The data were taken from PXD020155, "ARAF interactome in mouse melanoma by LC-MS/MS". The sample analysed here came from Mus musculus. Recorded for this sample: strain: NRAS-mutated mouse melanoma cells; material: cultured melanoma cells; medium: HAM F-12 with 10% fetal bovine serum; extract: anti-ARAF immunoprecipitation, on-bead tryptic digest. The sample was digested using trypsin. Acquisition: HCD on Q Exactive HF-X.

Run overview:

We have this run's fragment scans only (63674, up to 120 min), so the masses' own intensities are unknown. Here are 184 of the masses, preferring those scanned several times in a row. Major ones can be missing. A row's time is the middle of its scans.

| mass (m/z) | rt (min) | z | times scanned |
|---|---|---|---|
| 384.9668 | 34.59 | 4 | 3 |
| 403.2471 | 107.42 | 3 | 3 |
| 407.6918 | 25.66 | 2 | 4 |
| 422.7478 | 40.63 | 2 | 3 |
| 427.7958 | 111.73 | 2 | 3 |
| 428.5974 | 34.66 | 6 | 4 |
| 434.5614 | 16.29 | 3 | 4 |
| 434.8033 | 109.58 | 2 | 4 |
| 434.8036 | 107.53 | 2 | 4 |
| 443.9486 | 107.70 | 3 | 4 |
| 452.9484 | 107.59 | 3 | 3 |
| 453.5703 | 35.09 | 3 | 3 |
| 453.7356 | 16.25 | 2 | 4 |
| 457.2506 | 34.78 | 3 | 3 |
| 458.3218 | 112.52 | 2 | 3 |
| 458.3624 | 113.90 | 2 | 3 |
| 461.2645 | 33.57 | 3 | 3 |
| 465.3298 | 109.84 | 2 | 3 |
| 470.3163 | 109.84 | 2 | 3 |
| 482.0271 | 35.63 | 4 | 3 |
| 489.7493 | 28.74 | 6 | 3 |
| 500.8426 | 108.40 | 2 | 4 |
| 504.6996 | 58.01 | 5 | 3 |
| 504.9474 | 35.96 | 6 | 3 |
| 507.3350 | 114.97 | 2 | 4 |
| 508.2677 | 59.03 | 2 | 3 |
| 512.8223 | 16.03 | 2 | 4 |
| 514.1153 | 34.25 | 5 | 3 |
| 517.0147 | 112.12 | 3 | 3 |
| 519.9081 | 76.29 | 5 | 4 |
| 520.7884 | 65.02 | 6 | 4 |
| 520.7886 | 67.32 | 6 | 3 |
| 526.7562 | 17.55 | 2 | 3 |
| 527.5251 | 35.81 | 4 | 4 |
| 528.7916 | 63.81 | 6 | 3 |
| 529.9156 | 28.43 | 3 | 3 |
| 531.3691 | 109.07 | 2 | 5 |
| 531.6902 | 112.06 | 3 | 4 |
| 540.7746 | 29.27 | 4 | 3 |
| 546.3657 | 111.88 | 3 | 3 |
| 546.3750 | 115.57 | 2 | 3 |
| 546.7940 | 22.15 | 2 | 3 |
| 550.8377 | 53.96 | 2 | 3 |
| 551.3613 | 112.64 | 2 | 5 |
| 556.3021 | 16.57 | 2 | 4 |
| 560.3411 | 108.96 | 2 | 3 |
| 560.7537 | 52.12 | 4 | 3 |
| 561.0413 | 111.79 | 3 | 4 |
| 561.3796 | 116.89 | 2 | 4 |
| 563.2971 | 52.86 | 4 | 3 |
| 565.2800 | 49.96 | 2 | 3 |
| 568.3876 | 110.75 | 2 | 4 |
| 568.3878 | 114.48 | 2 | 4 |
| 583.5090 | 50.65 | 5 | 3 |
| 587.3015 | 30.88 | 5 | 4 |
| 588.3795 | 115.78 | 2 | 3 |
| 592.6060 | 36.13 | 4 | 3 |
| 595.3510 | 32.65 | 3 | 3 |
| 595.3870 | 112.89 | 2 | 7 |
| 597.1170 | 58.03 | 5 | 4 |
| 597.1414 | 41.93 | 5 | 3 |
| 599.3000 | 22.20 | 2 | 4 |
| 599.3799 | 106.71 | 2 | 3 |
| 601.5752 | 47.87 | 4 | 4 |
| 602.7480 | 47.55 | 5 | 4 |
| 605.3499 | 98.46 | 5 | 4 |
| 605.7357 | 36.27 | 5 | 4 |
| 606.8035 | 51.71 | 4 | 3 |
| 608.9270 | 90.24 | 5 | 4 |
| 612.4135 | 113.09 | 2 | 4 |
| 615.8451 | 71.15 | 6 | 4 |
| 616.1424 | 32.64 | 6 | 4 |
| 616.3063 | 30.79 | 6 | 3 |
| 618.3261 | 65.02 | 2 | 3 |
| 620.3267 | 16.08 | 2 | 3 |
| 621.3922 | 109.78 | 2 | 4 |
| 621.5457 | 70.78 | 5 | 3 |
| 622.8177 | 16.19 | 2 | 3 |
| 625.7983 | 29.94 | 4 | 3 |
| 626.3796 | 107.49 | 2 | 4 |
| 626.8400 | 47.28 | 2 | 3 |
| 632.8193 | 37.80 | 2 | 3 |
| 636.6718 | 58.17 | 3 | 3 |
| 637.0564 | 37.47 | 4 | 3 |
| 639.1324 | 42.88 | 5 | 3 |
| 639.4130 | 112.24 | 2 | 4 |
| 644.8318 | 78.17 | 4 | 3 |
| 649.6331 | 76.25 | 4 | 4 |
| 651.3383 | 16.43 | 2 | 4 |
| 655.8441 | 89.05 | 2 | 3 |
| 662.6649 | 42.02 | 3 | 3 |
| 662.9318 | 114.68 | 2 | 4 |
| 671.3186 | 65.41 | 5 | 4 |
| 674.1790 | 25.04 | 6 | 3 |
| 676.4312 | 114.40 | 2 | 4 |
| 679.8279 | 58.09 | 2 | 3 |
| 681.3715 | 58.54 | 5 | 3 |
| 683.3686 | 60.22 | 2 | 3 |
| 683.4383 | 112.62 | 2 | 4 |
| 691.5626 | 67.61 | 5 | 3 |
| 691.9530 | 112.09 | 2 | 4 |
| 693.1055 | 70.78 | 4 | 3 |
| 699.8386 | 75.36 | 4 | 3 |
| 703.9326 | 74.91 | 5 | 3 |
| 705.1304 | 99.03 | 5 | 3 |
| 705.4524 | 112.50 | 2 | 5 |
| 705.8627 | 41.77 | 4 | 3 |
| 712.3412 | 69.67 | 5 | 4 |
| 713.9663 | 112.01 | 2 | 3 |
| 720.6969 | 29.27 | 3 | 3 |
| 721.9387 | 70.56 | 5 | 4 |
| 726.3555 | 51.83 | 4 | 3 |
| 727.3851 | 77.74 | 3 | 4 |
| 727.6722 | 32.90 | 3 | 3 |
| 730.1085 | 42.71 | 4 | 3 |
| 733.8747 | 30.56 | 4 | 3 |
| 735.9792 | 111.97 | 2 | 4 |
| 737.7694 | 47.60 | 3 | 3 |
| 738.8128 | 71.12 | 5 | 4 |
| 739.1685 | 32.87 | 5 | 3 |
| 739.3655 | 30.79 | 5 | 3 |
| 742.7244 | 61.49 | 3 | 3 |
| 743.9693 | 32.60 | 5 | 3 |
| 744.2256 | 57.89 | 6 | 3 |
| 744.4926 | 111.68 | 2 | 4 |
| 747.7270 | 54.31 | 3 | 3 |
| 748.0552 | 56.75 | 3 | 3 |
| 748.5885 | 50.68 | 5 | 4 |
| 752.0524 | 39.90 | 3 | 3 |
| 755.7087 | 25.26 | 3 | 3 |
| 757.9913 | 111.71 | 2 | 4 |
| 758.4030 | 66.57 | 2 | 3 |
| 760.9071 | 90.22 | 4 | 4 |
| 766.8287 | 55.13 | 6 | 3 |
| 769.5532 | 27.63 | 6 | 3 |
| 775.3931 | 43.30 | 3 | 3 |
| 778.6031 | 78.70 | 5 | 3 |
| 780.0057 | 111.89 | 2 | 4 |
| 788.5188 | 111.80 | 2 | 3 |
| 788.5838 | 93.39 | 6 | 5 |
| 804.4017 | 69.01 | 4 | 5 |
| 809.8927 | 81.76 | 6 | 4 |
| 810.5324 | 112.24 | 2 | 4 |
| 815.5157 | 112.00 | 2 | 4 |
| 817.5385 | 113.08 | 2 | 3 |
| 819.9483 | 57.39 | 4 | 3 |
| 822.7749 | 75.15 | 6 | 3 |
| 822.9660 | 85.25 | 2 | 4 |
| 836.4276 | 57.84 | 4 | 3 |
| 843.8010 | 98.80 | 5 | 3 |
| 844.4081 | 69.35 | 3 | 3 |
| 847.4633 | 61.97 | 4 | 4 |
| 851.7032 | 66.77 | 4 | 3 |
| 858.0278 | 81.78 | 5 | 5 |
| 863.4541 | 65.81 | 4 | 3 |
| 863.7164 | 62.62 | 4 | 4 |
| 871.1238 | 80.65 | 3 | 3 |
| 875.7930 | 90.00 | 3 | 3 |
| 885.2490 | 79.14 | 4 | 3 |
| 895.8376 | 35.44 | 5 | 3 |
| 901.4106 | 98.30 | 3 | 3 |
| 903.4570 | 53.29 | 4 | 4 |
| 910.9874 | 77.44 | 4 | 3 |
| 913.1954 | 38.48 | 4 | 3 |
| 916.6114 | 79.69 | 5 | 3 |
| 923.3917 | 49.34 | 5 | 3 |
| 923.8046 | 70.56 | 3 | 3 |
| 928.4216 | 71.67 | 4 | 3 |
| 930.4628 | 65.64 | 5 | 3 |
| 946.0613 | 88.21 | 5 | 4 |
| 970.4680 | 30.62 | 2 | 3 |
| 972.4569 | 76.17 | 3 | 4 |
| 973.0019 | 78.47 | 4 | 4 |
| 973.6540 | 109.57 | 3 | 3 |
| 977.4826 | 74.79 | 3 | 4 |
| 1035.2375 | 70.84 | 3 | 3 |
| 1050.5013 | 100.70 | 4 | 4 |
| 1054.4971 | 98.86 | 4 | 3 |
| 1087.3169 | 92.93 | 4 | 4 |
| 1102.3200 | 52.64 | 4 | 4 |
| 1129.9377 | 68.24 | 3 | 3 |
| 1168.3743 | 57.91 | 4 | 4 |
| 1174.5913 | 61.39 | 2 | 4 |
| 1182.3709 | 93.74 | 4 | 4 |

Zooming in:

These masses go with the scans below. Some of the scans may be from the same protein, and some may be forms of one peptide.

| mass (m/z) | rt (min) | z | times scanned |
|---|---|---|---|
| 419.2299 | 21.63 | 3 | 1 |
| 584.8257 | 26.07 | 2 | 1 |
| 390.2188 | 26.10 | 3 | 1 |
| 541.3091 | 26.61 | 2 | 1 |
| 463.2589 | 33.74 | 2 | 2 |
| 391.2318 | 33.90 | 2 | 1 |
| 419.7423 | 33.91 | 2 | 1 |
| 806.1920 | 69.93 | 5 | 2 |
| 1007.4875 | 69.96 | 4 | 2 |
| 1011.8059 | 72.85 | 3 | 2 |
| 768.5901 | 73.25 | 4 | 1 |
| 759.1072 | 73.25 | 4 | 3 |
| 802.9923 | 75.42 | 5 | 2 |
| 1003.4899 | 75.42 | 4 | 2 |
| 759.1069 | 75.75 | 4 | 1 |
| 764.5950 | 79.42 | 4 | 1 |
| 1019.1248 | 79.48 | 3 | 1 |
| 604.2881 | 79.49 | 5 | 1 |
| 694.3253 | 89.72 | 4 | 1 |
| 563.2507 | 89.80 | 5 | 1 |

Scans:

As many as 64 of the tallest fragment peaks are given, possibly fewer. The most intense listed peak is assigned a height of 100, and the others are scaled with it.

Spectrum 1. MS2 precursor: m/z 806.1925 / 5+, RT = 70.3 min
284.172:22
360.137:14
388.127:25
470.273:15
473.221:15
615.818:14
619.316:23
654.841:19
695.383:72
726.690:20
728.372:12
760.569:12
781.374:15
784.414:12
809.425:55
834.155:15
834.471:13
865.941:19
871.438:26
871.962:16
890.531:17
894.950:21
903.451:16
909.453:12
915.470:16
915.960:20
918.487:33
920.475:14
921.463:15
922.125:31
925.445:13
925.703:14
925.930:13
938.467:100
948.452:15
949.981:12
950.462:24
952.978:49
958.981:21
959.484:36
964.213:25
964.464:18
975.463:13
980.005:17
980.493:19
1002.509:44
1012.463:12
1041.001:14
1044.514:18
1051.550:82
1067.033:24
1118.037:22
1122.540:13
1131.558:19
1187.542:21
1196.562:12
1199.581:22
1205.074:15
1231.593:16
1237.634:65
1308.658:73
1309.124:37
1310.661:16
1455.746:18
Identified fragments: 284.17 (y2), 470.27 (y4), 695.38 (y6), 809.43 (y7), 938.47 (y8), 1051.55 (y9), 1237.63 (y10), 619.32 (y10++), 1308.66 (y11), 654.84 (y11++), 1455.75 (y12), 728.37 (y12++), 1012.46 (y16++), 784.41 (b16++), 871.44 (b18++), 952.98 (b19++), 1002.51 (b20++), 1067.03 (b21++), 1131.56 (b22++), 1205.07 (b23++), 1122.54 (b22-H2O++), 1196.56 (b23-NH3++)
Suggested sequence: SSGPPTTIPRSRSGVSSSYVEEM[Oxidation]YFAWLENPQSVHK, probability 90%
Protein: 2-oxoglutarate dehydrogenase-like, mitochondrial (Ogdhl, E9Q7L0)

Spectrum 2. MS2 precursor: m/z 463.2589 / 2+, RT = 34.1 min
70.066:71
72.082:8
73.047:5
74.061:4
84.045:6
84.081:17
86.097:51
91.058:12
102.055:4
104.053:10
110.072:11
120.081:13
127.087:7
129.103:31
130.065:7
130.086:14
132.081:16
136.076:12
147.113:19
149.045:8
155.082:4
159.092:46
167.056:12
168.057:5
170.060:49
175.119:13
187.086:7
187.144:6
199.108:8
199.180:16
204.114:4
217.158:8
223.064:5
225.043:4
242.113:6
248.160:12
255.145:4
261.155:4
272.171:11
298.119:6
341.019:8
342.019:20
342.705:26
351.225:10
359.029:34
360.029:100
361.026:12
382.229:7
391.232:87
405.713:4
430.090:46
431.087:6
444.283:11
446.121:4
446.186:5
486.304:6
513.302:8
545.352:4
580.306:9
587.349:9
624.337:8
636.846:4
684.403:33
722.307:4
Identified fragments: 175.12 (y1), 272.17 (y2), 486.30 (y4), 587.35 (y5), 684.40 (y6), 342.71 (y6++), 391.23 (y7++), 242.11 (b3), 255.15 (y2-NH3), 382.23 (y7-H2O++), 70.07 (immonium P), 74.06 (immonium T), 86.10 (immonium L/I)
Suggested sequence: SGPPTTIPR, probability 99%
Protein: 2-oxoglutarate dehydrogenase-like, mitochondrial (Ogdhl, E9Q7L0)

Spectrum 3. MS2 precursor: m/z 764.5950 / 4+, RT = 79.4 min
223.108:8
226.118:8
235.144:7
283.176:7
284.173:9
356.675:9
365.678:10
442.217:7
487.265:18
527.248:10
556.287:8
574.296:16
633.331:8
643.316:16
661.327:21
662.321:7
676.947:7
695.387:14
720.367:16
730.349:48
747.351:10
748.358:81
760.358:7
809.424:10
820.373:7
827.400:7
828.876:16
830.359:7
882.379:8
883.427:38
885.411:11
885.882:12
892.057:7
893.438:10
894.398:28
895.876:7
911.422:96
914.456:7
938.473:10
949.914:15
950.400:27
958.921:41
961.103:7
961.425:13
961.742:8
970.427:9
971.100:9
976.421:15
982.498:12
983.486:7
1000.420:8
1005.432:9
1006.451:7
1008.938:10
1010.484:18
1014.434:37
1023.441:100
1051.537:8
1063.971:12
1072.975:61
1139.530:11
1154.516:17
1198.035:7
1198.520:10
Relative to scan 1, this peptide measures about 971.58 Da lighter. The peaks in common include scan 1's y2, y6 and y7.
Identified fragments: 284.17 (y2), 695.39 (y6), 809.42 (y7), 976.42 (y8), 747.35 (y12++), 828.88 (y13++), 894.40 (y14++), 958.92 (y15++), 1023.44 (y16++), 1072.98 (y17++), 1154.52 (y18++), 1198.04 (y19++), 487.27 (b5), 574.30 (b6), 661.33 (b7), 748.36 (b8), 911.42 (b9), 1010.48 (b10), 1139.53 (b11), 970.43 (b25+++), 820.37 (y13-NH3++), 885.88 (y14-NH3++), 949.91 (y15-H2O++), 950.40 (y15-NH3++), 1014.43 (y16-H2O++), 1063.97 (y17-H2O++), 556.29 (b6-H2O), 643.32 (b7-H2O), 730.35 (b8-H2O), 365.68 (b8-H2O++), 882.38 (b16-NH3++), 633.33 (a7), 720.37 (a8), 883.43 (a9), 982.50 (a10), 226.12 (internal PQ)
Suggested sequence: SRSGVSSSYVEEMYFAWLENPQSVHK with a calcium ion in place of two protons (+37.947 Da) (unlocalised), probability 90%
Protein: 2-oxoglutarate dehydrogenase-like, mitochondrial (Ogdhl, E9Q7L0)

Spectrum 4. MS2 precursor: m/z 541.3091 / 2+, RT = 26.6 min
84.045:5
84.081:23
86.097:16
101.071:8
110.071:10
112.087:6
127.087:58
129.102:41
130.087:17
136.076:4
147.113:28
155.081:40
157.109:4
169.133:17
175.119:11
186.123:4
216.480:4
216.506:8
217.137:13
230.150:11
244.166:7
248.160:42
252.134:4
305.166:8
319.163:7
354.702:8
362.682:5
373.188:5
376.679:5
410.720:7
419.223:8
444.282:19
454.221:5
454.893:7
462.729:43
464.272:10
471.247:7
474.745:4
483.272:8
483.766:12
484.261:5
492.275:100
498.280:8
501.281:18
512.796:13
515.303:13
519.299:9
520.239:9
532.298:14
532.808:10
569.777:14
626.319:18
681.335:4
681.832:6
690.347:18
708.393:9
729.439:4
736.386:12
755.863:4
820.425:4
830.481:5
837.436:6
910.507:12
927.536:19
Identified fragments: 175.12 (y1), 515.30 (y4), 729.44 (y6), 830.48 (y7), 927.54 (y8), 464.27 (y8++), 512.80 (y9++), 155.08 (b2), 252.13 (b3), 157.11 (y1-H2O), 498.28 (y4-NH3), 910.51 (y8-NH3), 127.09 (a2), 532.30 (precursor-H2O++), 86.10 (immonium L/I), 112.09 (immonium R-NH3)
Suggested sequence: GPPTTIPRSR, probability 99%
Protein: 2-oxoglutarate dehydrogenase-like, mitochondrial (Ogdhl, E9Q7L0)

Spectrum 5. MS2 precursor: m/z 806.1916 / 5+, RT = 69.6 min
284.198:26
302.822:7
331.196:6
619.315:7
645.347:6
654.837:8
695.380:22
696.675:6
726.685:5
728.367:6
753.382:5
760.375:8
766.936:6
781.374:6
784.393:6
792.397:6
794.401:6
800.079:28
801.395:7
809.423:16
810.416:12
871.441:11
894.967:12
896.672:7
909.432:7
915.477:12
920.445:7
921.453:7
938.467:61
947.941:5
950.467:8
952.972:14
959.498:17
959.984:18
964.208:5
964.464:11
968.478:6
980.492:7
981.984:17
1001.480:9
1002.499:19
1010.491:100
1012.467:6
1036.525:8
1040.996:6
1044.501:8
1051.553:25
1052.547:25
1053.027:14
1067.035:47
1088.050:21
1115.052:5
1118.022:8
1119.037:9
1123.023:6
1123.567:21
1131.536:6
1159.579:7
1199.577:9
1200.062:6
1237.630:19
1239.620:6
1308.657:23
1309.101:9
The same precursor as scan 1. Recurring here: scan 1's y8, y9, y10, y10++, y11, y11++, y12++ and y16++.
Identified fragments: 695.38 (y6), 809.42 (y7), 938.47 (y8), 1051.55 (y9), 1237.63 (y10), 619.32 (y10++), 1308.66 (y11), 654.84 (y11++), 728.37 (y12++), 947.94 (y15++), 1012.47 (y16++), 871.44 (b18++), 952.97 (b19++), 1002.50 (b20++), 1067.04 (b21++), 1131.54 (b22++), 792.40 (y7-NH3), 920.45 (y8-H2O), 921.45 (y8-NH3), 801.40 (y13-NH3++), 1123.02 (b22-NH3++), 1052.55 (y9 iso1)
Suggested sequence: SSGPPTTIPRSRSGVSSSYVEEM[Oxidation]YFAWLENPQSVHK, probability 90%
Protein: 2-oxoglutarate dehydrogenase-like, mitochondrial (Ogdhl, E9Q7L0)

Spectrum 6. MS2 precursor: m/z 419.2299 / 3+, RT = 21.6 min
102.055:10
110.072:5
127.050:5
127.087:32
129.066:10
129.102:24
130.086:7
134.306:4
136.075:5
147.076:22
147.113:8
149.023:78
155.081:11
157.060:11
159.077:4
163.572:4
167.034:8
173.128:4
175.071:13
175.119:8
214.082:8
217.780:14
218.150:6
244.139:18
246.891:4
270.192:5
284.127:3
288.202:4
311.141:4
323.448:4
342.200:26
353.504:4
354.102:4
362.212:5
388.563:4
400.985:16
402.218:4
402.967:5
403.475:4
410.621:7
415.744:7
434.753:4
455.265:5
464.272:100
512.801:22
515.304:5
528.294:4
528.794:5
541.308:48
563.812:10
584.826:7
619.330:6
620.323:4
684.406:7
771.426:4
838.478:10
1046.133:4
Compared with scan 4, this peptide measures about 174.06 Da heavier. Recurring here: scan 4's y1, y4, y8++ and y9++.
Identified fragments: 175.12 (y1), 515.30 (y4), 415.74 (y7++), 464.27 (y8++), 512.80 (y9++), 342.20 (y9+++), 541.31 (y10++), 584.83 (y11++), 175.07 (b2), 244.14 (y2-H2O), 455.27 (y8-H2O++), 157.06 (b2-H2O), 214.08 (b3-H2O), 147.08 (a2), 127.09 (internal GP-CO), 155.08 (internal GP)
Suggested sequence: SSGPPTTIPRSR, probability 99%
Protein: 2-oxoglutarate dehydrogenase-like, mitochondrial (Ogdhl, E9Q7L0)

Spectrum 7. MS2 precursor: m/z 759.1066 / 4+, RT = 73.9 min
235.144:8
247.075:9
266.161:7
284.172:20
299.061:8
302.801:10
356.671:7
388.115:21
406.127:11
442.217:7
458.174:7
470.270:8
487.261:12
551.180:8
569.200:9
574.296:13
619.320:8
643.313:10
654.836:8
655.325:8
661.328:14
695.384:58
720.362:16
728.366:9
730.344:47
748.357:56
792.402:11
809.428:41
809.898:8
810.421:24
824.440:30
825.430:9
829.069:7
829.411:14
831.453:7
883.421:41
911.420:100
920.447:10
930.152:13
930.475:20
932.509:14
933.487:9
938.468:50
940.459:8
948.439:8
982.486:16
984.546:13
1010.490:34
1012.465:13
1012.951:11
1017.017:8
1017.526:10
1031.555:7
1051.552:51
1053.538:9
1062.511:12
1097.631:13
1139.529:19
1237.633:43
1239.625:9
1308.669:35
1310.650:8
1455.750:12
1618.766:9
Compared with scan 5, the neutral mass is about 993.52 Da lighter. Shared peaks include scan 5's y8, y9, y10, y10++, y11, y11++, y12++ and y16++.
Identified fragments: 284.17 (y2), 470.27 (y4), 695.38 (y6), 809.43 (y7), 938.47 (y8), 1051.55 (y9), 1237.63 (y10), 619.32 (y10++), 1308.67 (y11), 654.84 (y11++), 1455.75 (y12), 728.37 (y12++), 809.90 (y13++), 883.42 (y14++), 1012.47 (y16++), 487.26 (b5), 574.30 (b6), 661.33 (b7), 748.36 (b8), 911.42 (b9), 1010.49 (b10), 1139.53 (b11), 266.16 (y2-H2O), 792.40 (y7-NH3), 643.31 (b7-H2O), 730.34 (b8-H2O), 720.36 (a8), 388.12 (internal EEM[Oxidation]-H2O), 406.13 (internal EEM[Oxidation]), 458.17 (internal M[Oxidation]YF)
Suggested sequence: SRSGVSSSYVEEM[Oxidation]YFAWLENPQSVHK, probability 99%
Protein: 2-oxoglutarate dehydrogenase-like, mitochondrial (Ogdhl, E9Q7L0)

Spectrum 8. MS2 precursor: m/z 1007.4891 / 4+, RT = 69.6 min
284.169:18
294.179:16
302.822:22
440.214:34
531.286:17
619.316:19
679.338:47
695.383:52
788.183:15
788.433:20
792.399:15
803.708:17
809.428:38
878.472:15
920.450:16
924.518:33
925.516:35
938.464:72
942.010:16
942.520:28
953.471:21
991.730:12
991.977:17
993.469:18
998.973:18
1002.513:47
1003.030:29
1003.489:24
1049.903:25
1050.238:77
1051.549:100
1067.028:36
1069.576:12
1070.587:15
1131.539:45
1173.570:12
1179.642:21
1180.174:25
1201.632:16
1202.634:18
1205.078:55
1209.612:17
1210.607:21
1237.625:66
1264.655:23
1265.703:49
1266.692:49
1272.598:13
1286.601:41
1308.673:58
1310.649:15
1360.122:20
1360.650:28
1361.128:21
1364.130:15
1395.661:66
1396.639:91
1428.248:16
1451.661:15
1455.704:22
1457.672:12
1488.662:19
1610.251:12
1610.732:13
Same neutral mass as scan 1, at another charge. Recurring here: scan 1's y2, y6, y7, y8, y9, y10, y10++ and y11.
Identified fragments: 284.17 (y2), 695.38 (y6), 809.43 (y7), 938.46 (y8), 1051.55 (y9), 1237.63 (y10), 619.32 (y10++), 1308.67 (y11), 1002.51 (b20++), 1067.03 (b21++), 1131.54 (b22++), 1205.08 (b23++), 803.71 (b23+++), 1286.60 (b24++), 1360.12 (b25++), 1395.66 (b26++), 792.40 (y7-NH3), 920.45 (y8-H2O)
Suggested sequence: SSGPPTTIPRSRSGVSSSYVEEM[Oxidation]YFAWLENPQSVHK, probability 90%
Protein: 2-oxoglutarate dehydrogenase-like, mitochondrial (Ogdhl, E9Q7L0)

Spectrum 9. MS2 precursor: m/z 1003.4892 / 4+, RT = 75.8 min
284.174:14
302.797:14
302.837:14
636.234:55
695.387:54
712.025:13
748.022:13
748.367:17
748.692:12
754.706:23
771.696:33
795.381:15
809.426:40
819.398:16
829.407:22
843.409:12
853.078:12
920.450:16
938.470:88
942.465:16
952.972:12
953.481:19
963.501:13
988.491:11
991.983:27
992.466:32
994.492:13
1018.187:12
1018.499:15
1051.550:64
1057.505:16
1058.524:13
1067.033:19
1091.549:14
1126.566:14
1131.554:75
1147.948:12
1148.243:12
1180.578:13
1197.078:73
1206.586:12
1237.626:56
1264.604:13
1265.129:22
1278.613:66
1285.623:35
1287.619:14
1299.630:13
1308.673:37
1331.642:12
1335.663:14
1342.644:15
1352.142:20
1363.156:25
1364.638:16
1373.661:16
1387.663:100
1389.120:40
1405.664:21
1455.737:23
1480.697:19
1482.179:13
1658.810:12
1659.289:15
Compared with scan 5, this peptide measures about 15.99 Da lighter. The peaks in common include that scan's b21++, b22++, y6, y7, y8, y9, y10 and y11.
Identified fragments: 284.17 (y2), 695.39 (y6), 809.43 (y7), 938.47 (y8), 1051.55 (y9), 1237.63 (y10), 1308.67 (y11), 1455.74 (y12), 1058.52 (y27+++), 952.97 (b19++), 1067.03 (b21++), 1131.55 (b22++), 754.71 (b22+++), 1197.08 (b23++), 1278.61 (b24++), 1352.14 (b25++), 1387.66 (b26++), 1480.70 (b27++), 1658.81 (b30++), 920.45 (y8-H2O), 953.48 (b19++ iso1)
Suggested sequence: SSGPPTTIPRSRSGVSSSYVEEMYFAWLENPQSVHK, probability 90%
Protein: 2-oxoglutarate dehydrogenase-like, mitochondrial (Ogdhl, E9Q7L0)

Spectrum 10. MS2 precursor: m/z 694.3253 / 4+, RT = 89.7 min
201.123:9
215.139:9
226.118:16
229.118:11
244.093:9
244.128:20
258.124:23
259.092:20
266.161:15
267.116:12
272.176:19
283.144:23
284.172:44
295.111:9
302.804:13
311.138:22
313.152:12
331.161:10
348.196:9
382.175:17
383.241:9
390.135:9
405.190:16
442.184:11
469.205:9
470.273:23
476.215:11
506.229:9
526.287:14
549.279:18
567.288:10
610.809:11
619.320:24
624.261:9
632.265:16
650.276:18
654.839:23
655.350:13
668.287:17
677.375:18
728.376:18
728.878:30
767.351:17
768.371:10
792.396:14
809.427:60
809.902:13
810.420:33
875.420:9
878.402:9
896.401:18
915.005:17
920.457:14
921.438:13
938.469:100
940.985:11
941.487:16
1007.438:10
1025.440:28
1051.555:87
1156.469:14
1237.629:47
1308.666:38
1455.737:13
Compared with scan 9, the neutral mass is about 1236.66 Da lighter. Shared peaks include scan 9's y2, y7, y8, y9, y10, y11 and y12.
Identified fragments: 284.17 (y2), 383.24 (y3), 470.27 (y4), 348.20 (y6++), 809.43 (y7), 938.47 (y8), 1051.56 (y9), 526.29 (y9++), 1237.63 (y10), 619.32 (y10++), 1308.67 (y11), 654.84 (y11++), 1455.74 (y12), 728.38 (y12++), 809.90 (y13++), 875.42 (y14++), 244.13 (b3), 331.16 (b4), 668.29 (b7), 767.35 (b8), 896.40 (b9), 1025.44 (b10), 1156.47 (b11), 266.16 (y2-H2O), 677.38 (y6-H2O), 792.40 (y7-NH3), 920.46 (y8-H2O), 921.44 (y8-NH3), 610.81 (y10-NH3++), 226.12 (b3-H2O), 313.15 (b4-H2O), 650.28 (b7-H2O), 1007.44 (b10-H2O), 201.12 (internal VE-CO), 229.12 (internal VE), 244.09 (internal EN), 258.12 (internal AW), 259.09 (internal EE), 267.12 (internal MY-CO), 283.14 (internal YF-CO), 295.11 (internal MY), 311.14 (internal YF), 382.18 (internal YFA), 390.14 (internal EEM), 405.19 (internal FAW), 469.21 (internal ENPQ), 549.28 (internal PQSVH), 728.88 (y12++ iso1)
Suggested sequence: SGVSSSYVEEMYFAWLENPQSVHK, probability 99%
Protein: 2-oxoglutarate dehydrogenase-like, mitochondrial (Ogdhl, E9Q7L0)

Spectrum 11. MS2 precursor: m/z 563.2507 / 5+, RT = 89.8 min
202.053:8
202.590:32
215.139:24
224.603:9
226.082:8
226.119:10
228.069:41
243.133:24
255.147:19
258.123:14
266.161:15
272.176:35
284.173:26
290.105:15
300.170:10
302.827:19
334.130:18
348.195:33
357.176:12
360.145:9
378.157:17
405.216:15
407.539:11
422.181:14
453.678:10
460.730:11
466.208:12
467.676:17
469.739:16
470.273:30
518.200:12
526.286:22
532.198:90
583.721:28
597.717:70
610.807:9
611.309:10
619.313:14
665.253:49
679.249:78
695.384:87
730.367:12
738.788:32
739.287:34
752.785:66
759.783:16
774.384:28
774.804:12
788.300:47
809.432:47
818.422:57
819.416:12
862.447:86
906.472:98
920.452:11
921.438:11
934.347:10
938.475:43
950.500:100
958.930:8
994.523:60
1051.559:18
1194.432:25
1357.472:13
Identified fragments: 284.17 (y2), 470.27 (y4), 695.38 (y6), 348.20 (y6++), 809.43 (y7), 405.22 (y7++), 938.48 (y8), 469.74 (y8++), 1051.56 (y9), 526.29 (y9++), 619.31 (y10++), 934.35 (b9), 1194.43 (b11), 1357.47 (b12), 266.16 (y2-H2O), 920.45 (y8-H2O), 921.44 (y8-NH3), 460.73 (y8-H2O++), 610.81 (y10-NH3++), 226.12 (b3-H2O), 357.18 (internal LEN), 611.31 (y10-NH3++ iso1)
Suggested sequence: SGVSSSYVEEMYFAWLENPQSVHK, carrying a calcium ion in place of two protons (+37.947 Da) at an undetermined site, probability 40%
Protein: 2-oxoglutarate dehydrogenase-like, mitochondrial (Ogdhl, E9Q7L0), if the peptide is right

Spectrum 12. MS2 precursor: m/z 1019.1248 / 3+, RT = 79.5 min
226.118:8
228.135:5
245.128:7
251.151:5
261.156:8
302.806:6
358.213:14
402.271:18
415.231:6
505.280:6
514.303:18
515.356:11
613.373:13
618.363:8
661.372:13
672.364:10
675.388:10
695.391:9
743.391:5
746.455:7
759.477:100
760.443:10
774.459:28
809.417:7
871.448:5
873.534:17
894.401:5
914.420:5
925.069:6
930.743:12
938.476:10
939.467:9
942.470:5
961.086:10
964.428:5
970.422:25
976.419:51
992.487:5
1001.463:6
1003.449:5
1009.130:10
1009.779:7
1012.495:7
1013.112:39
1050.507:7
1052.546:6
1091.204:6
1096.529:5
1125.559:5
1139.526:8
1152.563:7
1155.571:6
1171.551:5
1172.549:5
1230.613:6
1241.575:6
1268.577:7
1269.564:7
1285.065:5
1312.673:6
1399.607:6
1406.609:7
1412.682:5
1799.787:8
Identified fragments: 695.39 (y6), 809.42 (y7), 976.42 (y8), 894.40 (y14++), 1285.07 (y21++), 1406.61 (y24++), 1139.53 (b11), 1268.58 (b12), 1399.61 (b13), 992.49 (b10-H2O), 1013.11 (precursor-H2O+++)
Suggested sequence: SRSGVSSSYVEEMYFAWLENPQSVHK + a calcium ion in place of two protons (+37.947 Da) (site open), probability 40%
Protein: 2-oxoglutarate dehydrogenase-like, mitochondrial (Ogdhl, E9Q7L0), if the peptide is right

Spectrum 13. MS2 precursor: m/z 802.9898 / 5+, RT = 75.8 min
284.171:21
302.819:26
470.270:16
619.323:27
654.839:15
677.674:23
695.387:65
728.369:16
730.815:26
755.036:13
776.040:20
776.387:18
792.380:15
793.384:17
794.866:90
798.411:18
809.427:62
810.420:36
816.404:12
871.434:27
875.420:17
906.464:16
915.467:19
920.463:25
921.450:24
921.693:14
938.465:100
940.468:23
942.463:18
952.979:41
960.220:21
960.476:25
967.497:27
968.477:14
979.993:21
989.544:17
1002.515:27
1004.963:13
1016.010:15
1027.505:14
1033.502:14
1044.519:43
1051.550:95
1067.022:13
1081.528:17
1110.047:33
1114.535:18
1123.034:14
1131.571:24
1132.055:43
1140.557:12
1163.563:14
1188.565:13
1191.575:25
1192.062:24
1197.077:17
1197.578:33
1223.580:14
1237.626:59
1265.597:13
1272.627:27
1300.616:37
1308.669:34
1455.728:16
The same neutral mass as scan 9, in a different charge state and at about the same time. The peaks in common include scan 9's y2, y6, y7, y8, y9, y10, y11 and y12.
Identified fragments: 284.17 (y2), 470.27 (y4), 695.39 (y6), 809.43 (y7), 938.47 (y8), 1051.55 (y9), 1237.63 (y10), 619.32 (y10++), 1308.67 (y11), 654.84 (y11++), 1455.73 (y12), 728.37 (y12++), 875.42 (y14++), 871.43 (b18++), 952.98 (b19++), 1002.52 (b20++), 1067.02 (b21++), 1131.57 (b22++), 1197.08 (b23++), 920.46 (y8-H2O), 921.45 (y8-NH3), 1123.03 (b22-NH3++), 1188.57 (b23-NH3++), 1197.58 (b23++ iso1)
Suggested sequence: SSGPPTTIPRSRSGVSSSYVEEMYFAWLENPQSVHK, probability 90%
Protein: 2-oxoglutarate dehydrogenase-like, mitochondrial (Ogdhl, E9Q7L0)

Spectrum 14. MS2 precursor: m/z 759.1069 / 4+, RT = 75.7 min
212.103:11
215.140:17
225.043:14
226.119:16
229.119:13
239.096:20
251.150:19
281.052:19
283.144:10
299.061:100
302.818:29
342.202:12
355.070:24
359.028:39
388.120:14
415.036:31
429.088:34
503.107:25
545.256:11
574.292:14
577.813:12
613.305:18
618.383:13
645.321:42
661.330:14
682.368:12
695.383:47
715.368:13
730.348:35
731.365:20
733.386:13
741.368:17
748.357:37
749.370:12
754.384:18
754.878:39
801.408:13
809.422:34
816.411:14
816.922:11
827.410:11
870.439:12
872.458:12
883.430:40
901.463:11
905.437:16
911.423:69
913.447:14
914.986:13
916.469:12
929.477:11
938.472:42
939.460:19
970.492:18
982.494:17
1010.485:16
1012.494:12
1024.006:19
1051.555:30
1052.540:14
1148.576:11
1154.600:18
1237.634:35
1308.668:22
The same precursor as scan 7, but 2 min later. The peaks in common include scan 7's b10, y6, y7, y8, y9, y10, y11 and y14++.
Identified fragments: 695.38 (y6), 809.42 (y7), 938.47 (y8), 1051.56 (y9), 1237.63 (y10), 1308.67 (y11), 883.43 (y14++), 574.29 (b6), 661.33 (b7), 748.36 (b8), 911.42 (b9), 1010.49 (b10), 730.35 (b8-H2O), 982.49 (a10)
Suggested sequence: SRSGVSSSYVEEM[Oxidation]YFAWLENPQSVHK, probability 90%
Protein: 2-oxoglutarate dehydrogenase-like, mitochondrial (Ogdhl, E9Q7L0)

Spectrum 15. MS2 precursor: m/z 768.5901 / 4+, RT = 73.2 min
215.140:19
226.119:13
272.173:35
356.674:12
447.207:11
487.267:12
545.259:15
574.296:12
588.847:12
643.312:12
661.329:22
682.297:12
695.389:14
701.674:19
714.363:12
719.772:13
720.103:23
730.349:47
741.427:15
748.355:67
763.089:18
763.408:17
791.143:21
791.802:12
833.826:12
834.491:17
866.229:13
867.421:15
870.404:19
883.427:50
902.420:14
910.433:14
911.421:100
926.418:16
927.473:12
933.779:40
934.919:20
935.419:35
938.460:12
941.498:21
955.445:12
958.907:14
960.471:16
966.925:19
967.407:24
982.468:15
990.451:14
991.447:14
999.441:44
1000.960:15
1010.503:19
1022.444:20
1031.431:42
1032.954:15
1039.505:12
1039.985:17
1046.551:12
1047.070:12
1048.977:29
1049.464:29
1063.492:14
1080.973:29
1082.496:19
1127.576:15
Identified fragments: 695.39 (y6), 938.46 (y8), 883.43 (y14++), 966.93 (y15++), 1031.43 (y16++), 1080.97 (y17++), 487.27 (b5), 574.30 (b6), 661.33 (b7), 748.36 (b8), 911.42 (b9), 1010.50 (b10), 934.92 (y15-CH4SO++), 999.44 (y16-CH4SO++), 1022.44 (y16-H2O++), 1048.98 (y17-CH4SO++), 643.31 (b7-H2O), 730.35 (b8-H2O), 447.21 (b9-H2O++), 935.42 (y15-CH4SO++ iso1)
Suggested sequence: SRSGVSSSYVEEM[Oxidation]YFAWLENPQSVHK plus a calcium ion in place of two protons (+37.947 Da), site not determined, probability 40%
Protein: 2-oxoglutarate dehydrogenase-like, mitochondrial (Ogdhl, E9Q7L0), if the peptide is right

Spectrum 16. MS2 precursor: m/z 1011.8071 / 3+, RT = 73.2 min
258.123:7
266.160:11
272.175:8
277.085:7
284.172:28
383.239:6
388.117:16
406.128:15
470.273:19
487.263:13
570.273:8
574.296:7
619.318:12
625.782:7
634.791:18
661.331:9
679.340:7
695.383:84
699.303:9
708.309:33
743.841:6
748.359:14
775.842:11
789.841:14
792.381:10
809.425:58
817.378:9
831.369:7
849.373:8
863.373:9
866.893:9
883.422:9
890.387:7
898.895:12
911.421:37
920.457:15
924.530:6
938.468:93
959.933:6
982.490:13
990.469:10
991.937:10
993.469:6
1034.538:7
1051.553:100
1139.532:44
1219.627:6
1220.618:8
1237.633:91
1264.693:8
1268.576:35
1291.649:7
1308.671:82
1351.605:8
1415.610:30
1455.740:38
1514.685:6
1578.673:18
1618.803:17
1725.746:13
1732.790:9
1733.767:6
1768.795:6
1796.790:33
The same neutral mass as scan 14, at another charge, but 3 min earlier. Recurring here: that scan's b9, y6, y7, y8, y9, y10, y11 and y14++.
Identified fragments: 284.17 (y2), 383.24 (y3), 470.27 (y4), 695.38 (y6), 809.43 (y7), 938.47 (y8), 1051.55 (y9), 1237.63 (y10), 619.32 (y10++), 1308.67 (y11), 1455.74 (y12), 1618.80 (y13), 883.42 (y14++), 487.26 (b5), 574.30 (b6), 661.33 (b7), 748.36 (b8), 911.42 (b9), 1139.53 (b11), 570.27 (b11++), 1268.58 (b12), 634.79 (b12++), 1415.61 (b13), 708.31 (b13++), 1578.67 (b14), 789.84 (b14++), 1725.75 (b15), 863.37 (b15++), 1796.79 (b16), 898.90 (b16++), 991.94 (b17++), 266.16 (y2-H2O), 920.46 (y8-H2O), 1219.63 (y10-H2O), 1291.65 (y11-NH3), 993.47 (b10-NH3), 625.78 (b12-H2O++), 1351.61 (b13-CH4SO), 699.30 (b13-H2O++), 1514.69 (b14-CH4SO), 1732.79 (b16-CH4SO), 890.39 (b16-NH3++), 1768.80 (a16), 990.47 (precursor-CH4SO+++), 258.12 (internal AW), 277.09 (internal EM[Oxidation]), 388.12 (internal EEM[Oxidation]-H2O), 406.13 (internal EEM[Oxidation])
Suggested sequence: SRSGVSSSYVEEM[Oxidation]YFAWLENPQSVHK, probability 99%
Protein: 2-oxoglutarate dehydrogenase-like, mitochondrial (Ogdhl, E9Q7L0)

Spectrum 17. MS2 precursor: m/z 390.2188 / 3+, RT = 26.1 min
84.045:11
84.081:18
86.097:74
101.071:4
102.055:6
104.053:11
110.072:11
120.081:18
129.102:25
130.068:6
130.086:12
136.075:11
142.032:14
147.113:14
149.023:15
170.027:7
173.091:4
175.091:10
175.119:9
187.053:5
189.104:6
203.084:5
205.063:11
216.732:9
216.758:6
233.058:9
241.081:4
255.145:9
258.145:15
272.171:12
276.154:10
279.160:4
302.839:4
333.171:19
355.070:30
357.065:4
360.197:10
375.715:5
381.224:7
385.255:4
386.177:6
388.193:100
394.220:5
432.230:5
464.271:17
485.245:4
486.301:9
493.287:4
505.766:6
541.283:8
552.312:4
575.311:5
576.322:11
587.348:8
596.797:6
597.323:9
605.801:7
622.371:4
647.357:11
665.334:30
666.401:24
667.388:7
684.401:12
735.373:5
Against scan 2, the neutral mass is about 243.13 Da heavier. The peaks in common include that scan's y1, y2, y4, y5 and y6. Moved by the same mass: scan 2's b3 to 485.25 (b5 here).
Identified fragments: 175.12 (y1), 272.17 (y2), 385.26 (y3), 486.30 (y4), 587.35 (y5), 684.40 (y6), 388.19 (b4), 485.25 (b5), 255.15 (y2-NH3), 665.33 (b7-H2O), 333.17 (b7-H2O++), 360.20 (a4), 86.10 (immonium L/I)
Suggested sequence: RSSGPPTTIPR, probability 99%
Protein: 2-oxoglutarate dehydrogenase-like, mitochondrial (Ogdhl, E9Q7L0)

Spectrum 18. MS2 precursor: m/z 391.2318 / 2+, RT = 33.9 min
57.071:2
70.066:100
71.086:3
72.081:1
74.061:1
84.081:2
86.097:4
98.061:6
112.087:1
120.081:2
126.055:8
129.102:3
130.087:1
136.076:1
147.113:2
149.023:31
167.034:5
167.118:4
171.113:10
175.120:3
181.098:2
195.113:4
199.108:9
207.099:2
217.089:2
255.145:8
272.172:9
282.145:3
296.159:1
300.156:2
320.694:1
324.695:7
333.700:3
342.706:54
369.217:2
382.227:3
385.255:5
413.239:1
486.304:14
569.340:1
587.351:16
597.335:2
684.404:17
Compared with scan 2, the neutral mass is about 144.05 Da lighter. Shared peaks include that scan's y1, y2, y4, y5, y6 and y6++.
Identified fragments: 175.12 (y1), 272.17 (y2), 385.26 (y3), 486.30 (y4), 587.35 (y5), 684.40 (y6), 342.71 (y6++), 195.11 (b2), 296.16 (b3), 255.15 (y2-NH3), 569.34 (y5-H2O), 333.70 (y6-H2O++), 167.12 (a2), 382.23 (precursor-H2O++), 171.11 (internal PT-CO), 181.10 (internal PT-H2O), 199.11 (internal PT), 282.15 (internal PTT-H2O), 300.16 (internal PTT), 413.24 (internal PTTI), 70.07 (immonium P), 74.06 (immonium T), 86.10 (immonium L/I), 112.09 (immonium R-NH3)
Suggested sequence: PPTTIPR, probability 99%
Protein: 2-oxoglutarate dehydrogenase-like, mitochondrial (Ogdhl, E9Q7L0)

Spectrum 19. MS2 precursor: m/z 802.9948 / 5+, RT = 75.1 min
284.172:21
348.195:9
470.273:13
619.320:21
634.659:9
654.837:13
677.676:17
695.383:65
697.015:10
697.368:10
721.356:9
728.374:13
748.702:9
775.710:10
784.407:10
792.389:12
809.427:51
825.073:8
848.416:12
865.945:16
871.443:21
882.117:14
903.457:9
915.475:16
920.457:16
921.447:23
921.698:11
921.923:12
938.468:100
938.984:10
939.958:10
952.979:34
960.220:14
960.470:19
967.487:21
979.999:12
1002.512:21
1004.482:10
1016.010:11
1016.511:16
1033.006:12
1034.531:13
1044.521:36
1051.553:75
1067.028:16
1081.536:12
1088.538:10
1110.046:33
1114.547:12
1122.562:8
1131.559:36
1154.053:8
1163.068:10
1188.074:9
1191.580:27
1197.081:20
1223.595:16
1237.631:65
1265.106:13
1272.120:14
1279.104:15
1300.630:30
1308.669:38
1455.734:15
Same neutral mass as scan 9, at another charge. The peaks in common include scan 9's y2, y6, y7, y8, y9, y10, y11 and y12.
Identified fragments: 284.17 (y2), 470.27 (y4), 695.38 (y6), 348.20 (y6++), 809.43 (y7), 938.47 (y8), 1051.55 (y9), 1237.63 (y10), 619.32 (y10++), 1308.67 (y11), 654.84 (y11++), 1455.73 (y12), 728.37 (y12++), 784.41 (b16++), 871.44 (b18++), 952.98 (b19++), 1002.51 (b20++), 1067.03 (b21++), 1131.56 (b22++), 1197.08 (b23++), 920.46 (y8-H2O), 921.45 (y8-NH3), 1034.53 (y9-NH3), 1188.07 (b23-H2O++)
Suggested sequence: SSGPPTTIPRSRSGVSSSYVEEMYFAWLENPQSVHK, probability 90%
Protein: 2-oxoglutarate dehydrogenase-like, mitochondrial (Ogdhl, E9Q7L0)

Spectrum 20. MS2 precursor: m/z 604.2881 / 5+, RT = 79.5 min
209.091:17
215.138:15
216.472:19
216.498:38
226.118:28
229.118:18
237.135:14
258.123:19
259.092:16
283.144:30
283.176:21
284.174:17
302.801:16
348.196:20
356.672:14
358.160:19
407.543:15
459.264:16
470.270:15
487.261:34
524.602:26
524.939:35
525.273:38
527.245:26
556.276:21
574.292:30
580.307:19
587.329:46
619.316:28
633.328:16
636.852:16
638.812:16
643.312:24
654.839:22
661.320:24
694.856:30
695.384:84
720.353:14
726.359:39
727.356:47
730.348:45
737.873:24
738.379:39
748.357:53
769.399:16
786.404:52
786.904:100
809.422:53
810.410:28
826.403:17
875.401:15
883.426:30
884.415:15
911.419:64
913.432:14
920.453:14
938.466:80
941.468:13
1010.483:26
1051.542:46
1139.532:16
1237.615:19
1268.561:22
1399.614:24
Relative to scan 7, the neutral mass is about 15.99 Da lighter. The peaks in common include that scan's y4, y6, y7, y8, y9, y10, y10++ and y11++.
Identified fragments: 284.17 (y2), 470.27 (y4), 695.38 (y6), 348.20 (y6++), 809.42 (y7), 938.47 (y8), 1051.54 (y9), 1237.62 (y10), 619.32 (y10++), 654.84 (y11++), 487.26 (b5), 574.29 (b6), 661.32 (b7), 748.36 (b8), 911.42 (b9), 1010.48 (b10), 1139.53 (b11), 1268.56 (b12), 1399.61 (b13), 920.45 (y8-H2O), 556.28 (b6-H2O), 643.31 (b7-H2O), 730.35 (b8-H2O), 459.26 (a5), 633.33 (a7), 883.43 (a9), 226.12 (internal PQ), 229.12 (internal VE), 237.14 (internal VH), 258.12 (internal AW), 259.09 (internal EE), 358.16 (internal VEE)
Suggested sequence: SRSGVSSSYVEEMYFAWLENPQSVHK, probability 99%
Protein: 2-oxoglutarate dehydrogenase-like, mitochondrial (Ogdhl, E9Q7L0)

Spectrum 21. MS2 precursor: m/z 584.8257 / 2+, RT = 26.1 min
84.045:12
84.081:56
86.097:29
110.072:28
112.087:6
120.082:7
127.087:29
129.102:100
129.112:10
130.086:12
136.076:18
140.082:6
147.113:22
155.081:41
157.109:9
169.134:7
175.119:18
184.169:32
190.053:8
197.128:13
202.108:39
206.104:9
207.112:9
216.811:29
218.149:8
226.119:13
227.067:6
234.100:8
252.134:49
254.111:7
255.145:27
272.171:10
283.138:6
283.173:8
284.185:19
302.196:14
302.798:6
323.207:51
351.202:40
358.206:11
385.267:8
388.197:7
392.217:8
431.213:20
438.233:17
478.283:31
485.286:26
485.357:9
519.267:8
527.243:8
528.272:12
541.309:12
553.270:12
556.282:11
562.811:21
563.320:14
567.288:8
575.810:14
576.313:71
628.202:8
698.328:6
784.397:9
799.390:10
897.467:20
The same neutral mass as scan 17, at another charge and at about the same time. Recurring here: that scan's b4, y1 and y2.
Identified fragments: 175.12 (y1), 272.17 (y2), 388.20 (b4), 784.40 (b8), 897.47 (b9), 157.11 (y1-H2O), 255.15 (y2-NH3), 283.14 (b6-NH3++), 129.11 (a1), 575.81 (precursor-H2O++), 576.31 (precursor-NH3++), 86.10 (immonium L/I), 112.09 (immonium R-NH3)
Suggested sequence: RSSGPPTTIPR, probability 90%
Protein: 2-oxoglutarate dehydrogenase-like, mitochondrial (Ogdhl, E9Q7L0)

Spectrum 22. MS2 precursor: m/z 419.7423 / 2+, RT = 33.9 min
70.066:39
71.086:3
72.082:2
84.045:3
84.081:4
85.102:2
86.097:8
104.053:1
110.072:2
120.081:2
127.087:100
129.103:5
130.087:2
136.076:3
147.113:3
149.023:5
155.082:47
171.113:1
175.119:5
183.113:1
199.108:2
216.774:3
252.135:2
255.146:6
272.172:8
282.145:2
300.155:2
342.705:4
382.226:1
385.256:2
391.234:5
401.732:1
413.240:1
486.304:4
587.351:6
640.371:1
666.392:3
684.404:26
Compared with scan 18, the neutral mass is about 57.02 Da heavier. Recurring here: scan 18's y1, y2, y3, y4, y5, y6 and y6++. Moved by the same mass: scan 18's b2 to 252.14 (b3 here).
Identified fragments: 175.12 (y1), 272.17 (y2), 385.26 (y3), 486.30 (y4), 587.35 (y5), 684.40 (y6), 342.71 (y6++), 391.23 (y7++), 155.08 (b2), 252.14 (b3), 255.15 (y2-NH3), 666.39 (y6-H2O), 382.23 (y7-H2O++), 127.09 (a2), 171.11 (internal PT-CO), 199.11 (internal PT), 282.15 (internal PTT-H2O), 300.16 (internal PTT), 413.24 (internal PTTI), 70.07 (immonium P), 86.10 (immonium L/I)
Suggested sequence: GPPTTIPR, probability 99%
Protein: 2-oxoglutarate dehydrogenase-like, mitochondrial (Ogdhl, E9Q7L0)

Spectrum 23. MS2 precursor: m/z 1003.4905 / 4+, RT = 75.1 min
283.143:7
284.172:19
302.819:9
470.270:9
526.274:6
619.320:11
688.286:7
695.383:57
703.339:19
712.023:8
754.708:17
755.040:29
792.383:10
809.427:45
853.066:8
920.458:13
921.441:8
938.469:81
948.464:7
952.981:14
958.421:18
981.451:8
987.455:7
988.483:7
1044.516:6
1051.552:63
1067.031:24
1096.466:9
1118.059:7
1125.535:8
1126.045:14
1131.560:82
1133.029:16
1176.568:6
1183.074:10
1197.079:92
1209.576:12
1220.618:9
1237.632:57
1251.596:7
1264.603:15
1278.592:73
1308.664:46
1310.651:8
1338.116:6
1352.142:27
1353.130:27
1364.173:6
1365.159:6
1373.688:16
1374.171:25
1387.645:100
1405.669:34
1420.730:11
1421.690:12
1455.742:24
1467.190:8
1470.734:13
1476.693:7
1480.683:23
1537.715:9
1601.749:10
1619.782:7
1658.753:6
Same neutral mass as scan 19, at another charge and at about the same time. The peaks in common include scan 19's y6, y7, y8, y9, y10, y10++, y11 and y12.
Identified fragments: 284.17 (y2), 470.27 (y4), 695.38 (y6), 809.43 (y7), 938.47 (y8), 1051.55 (y9), 526.27 (y9++), 1237.63 (y10), 619.32 (y10++), 1308.66 (y11), 1455.74 (y12), 952.98 (b19++), 1067.03 (b21++), 1131.56 (b22++), 754.71 (b22+++), 1197.08 (b23++), 1278.59 (b24++), 1352.14 (b25++), 1387.65 (b26++), 1480.68 (b27++), 987.46 (b27+++), 1601.75 (b29++), 1658.75 (b30++), 920.46 (y8-H2O), 921.44 (y8-NH3), 1220.62 (b12-NH3), 755.04 (b22+++ iso1)
Suggested sequence: SSGPPTTIPRSRSGVSSSYVEEMYFAWLENPQSVHK, probability 90%
Protein: 2-oxoglutarate dehydrogenase-like, mitochondrial (Ogdhl, E9Q7L0)

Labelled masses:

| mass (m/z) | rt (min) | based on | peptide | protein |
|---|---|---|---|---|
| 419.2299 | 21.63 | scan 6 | SSGPPTTIPRSR | Ogdhl |
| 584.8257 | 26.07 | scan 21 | RSSGPPTTIPR | Ogdhl |
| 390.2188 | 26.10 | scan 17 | RSSGPPTTIPR | Ogdhl |
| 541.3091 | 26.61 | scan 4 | GPPTTIPRSR | Ogdhl |
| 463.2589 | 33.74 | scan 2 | SGPPTTIPR | Ogdhl |
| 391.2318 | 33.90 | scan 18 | PPTTIPR | Ogdhl |
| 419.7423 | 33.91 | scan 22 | GPPTTIPR | Ogdhl |
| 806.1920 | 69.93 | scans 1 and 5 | SSGPPTTIPRSRSGVSSSYVEEM[Oxidation]YFAWLENPQSVHK | Ogdhl |
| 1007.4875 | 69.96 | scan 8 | SSGPPTTIPRSRSGVSSSYVEEM[Oxidation]YFAWLENPQSVHK | Ogdhl |
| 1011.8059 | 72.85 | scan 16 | SRSGVSSSYVEEM[Oxidation]YFAWLENPQSVHK | Ogdhl |
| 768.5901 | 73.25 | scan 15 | SRSGVSSSYVEEM[Oxidation]YFAWLENPQSVHK with a calcium ion in place of two protons (+37.947 Da); the site is not settled (only a guess) | Ogdhl, if the peptide is right |
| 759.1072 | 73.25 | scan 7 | SRSGVSSSYVEEM[Oxidation]YFAWLENPQSVHK | Ogdhl |
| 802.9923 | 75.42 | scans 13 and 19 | SSGPPTTIPRSRSGVSSSYVEEMYFAWLENPQSVHK | Ogdhl |
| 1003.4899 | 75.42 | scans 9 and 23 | SSGPPTTIPRSRSGVSSSYVEEMYFAWLENPQSVHK | Ogdhl |
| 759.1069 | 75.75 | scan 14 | SRSGVSSSYVEEM[Oxidation]YFAWLENPQSVHK | Ogdhl |
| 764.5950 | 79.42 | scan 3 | SRSGVSSSYVEEMYFAWLENPQSVHK with a calcium ion in place of two protons (+37.947 Da); the site is not settled | Ogdhl |
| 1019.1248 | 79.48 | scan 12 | SRSGVSSSYVEEMYFAWLENPQSVHK and a calcium ion in place of two protons (+37.947 Da), position not fixed by the fragments (only a guess) | Ogdhl, if the peptide is right |
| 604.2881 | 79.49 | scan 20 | SRSGVSSSYVEEMYFAWLENPQSVHK | Ogdhl |
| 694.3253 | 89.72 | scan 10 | SGVSSSYVEEMYFAWLENPQSVHK | Ogdhl |
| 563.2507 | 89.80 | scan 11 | SGVSSSYVEEMYFAWLENPQSVHK plus a calcium ion in place of two protons (+37.947 Da), site not determined (only a guess) | Ogdhl, if the peptide is right |

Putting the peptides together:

- Scans 1, 2, 3, 4, 5, 6, 7, 8, 9, 10, 13, 14, 16, 17, 18, 19, 20, 21, 22 and 23: 9 peptides of 2-oxoglutarate dehydrogenase-like, mitochondrial (Ogdhl, E9Q7L0). These scans cover residues 32-68 of its 1029 residues. Scans 11, 12 and 15 may belong here too.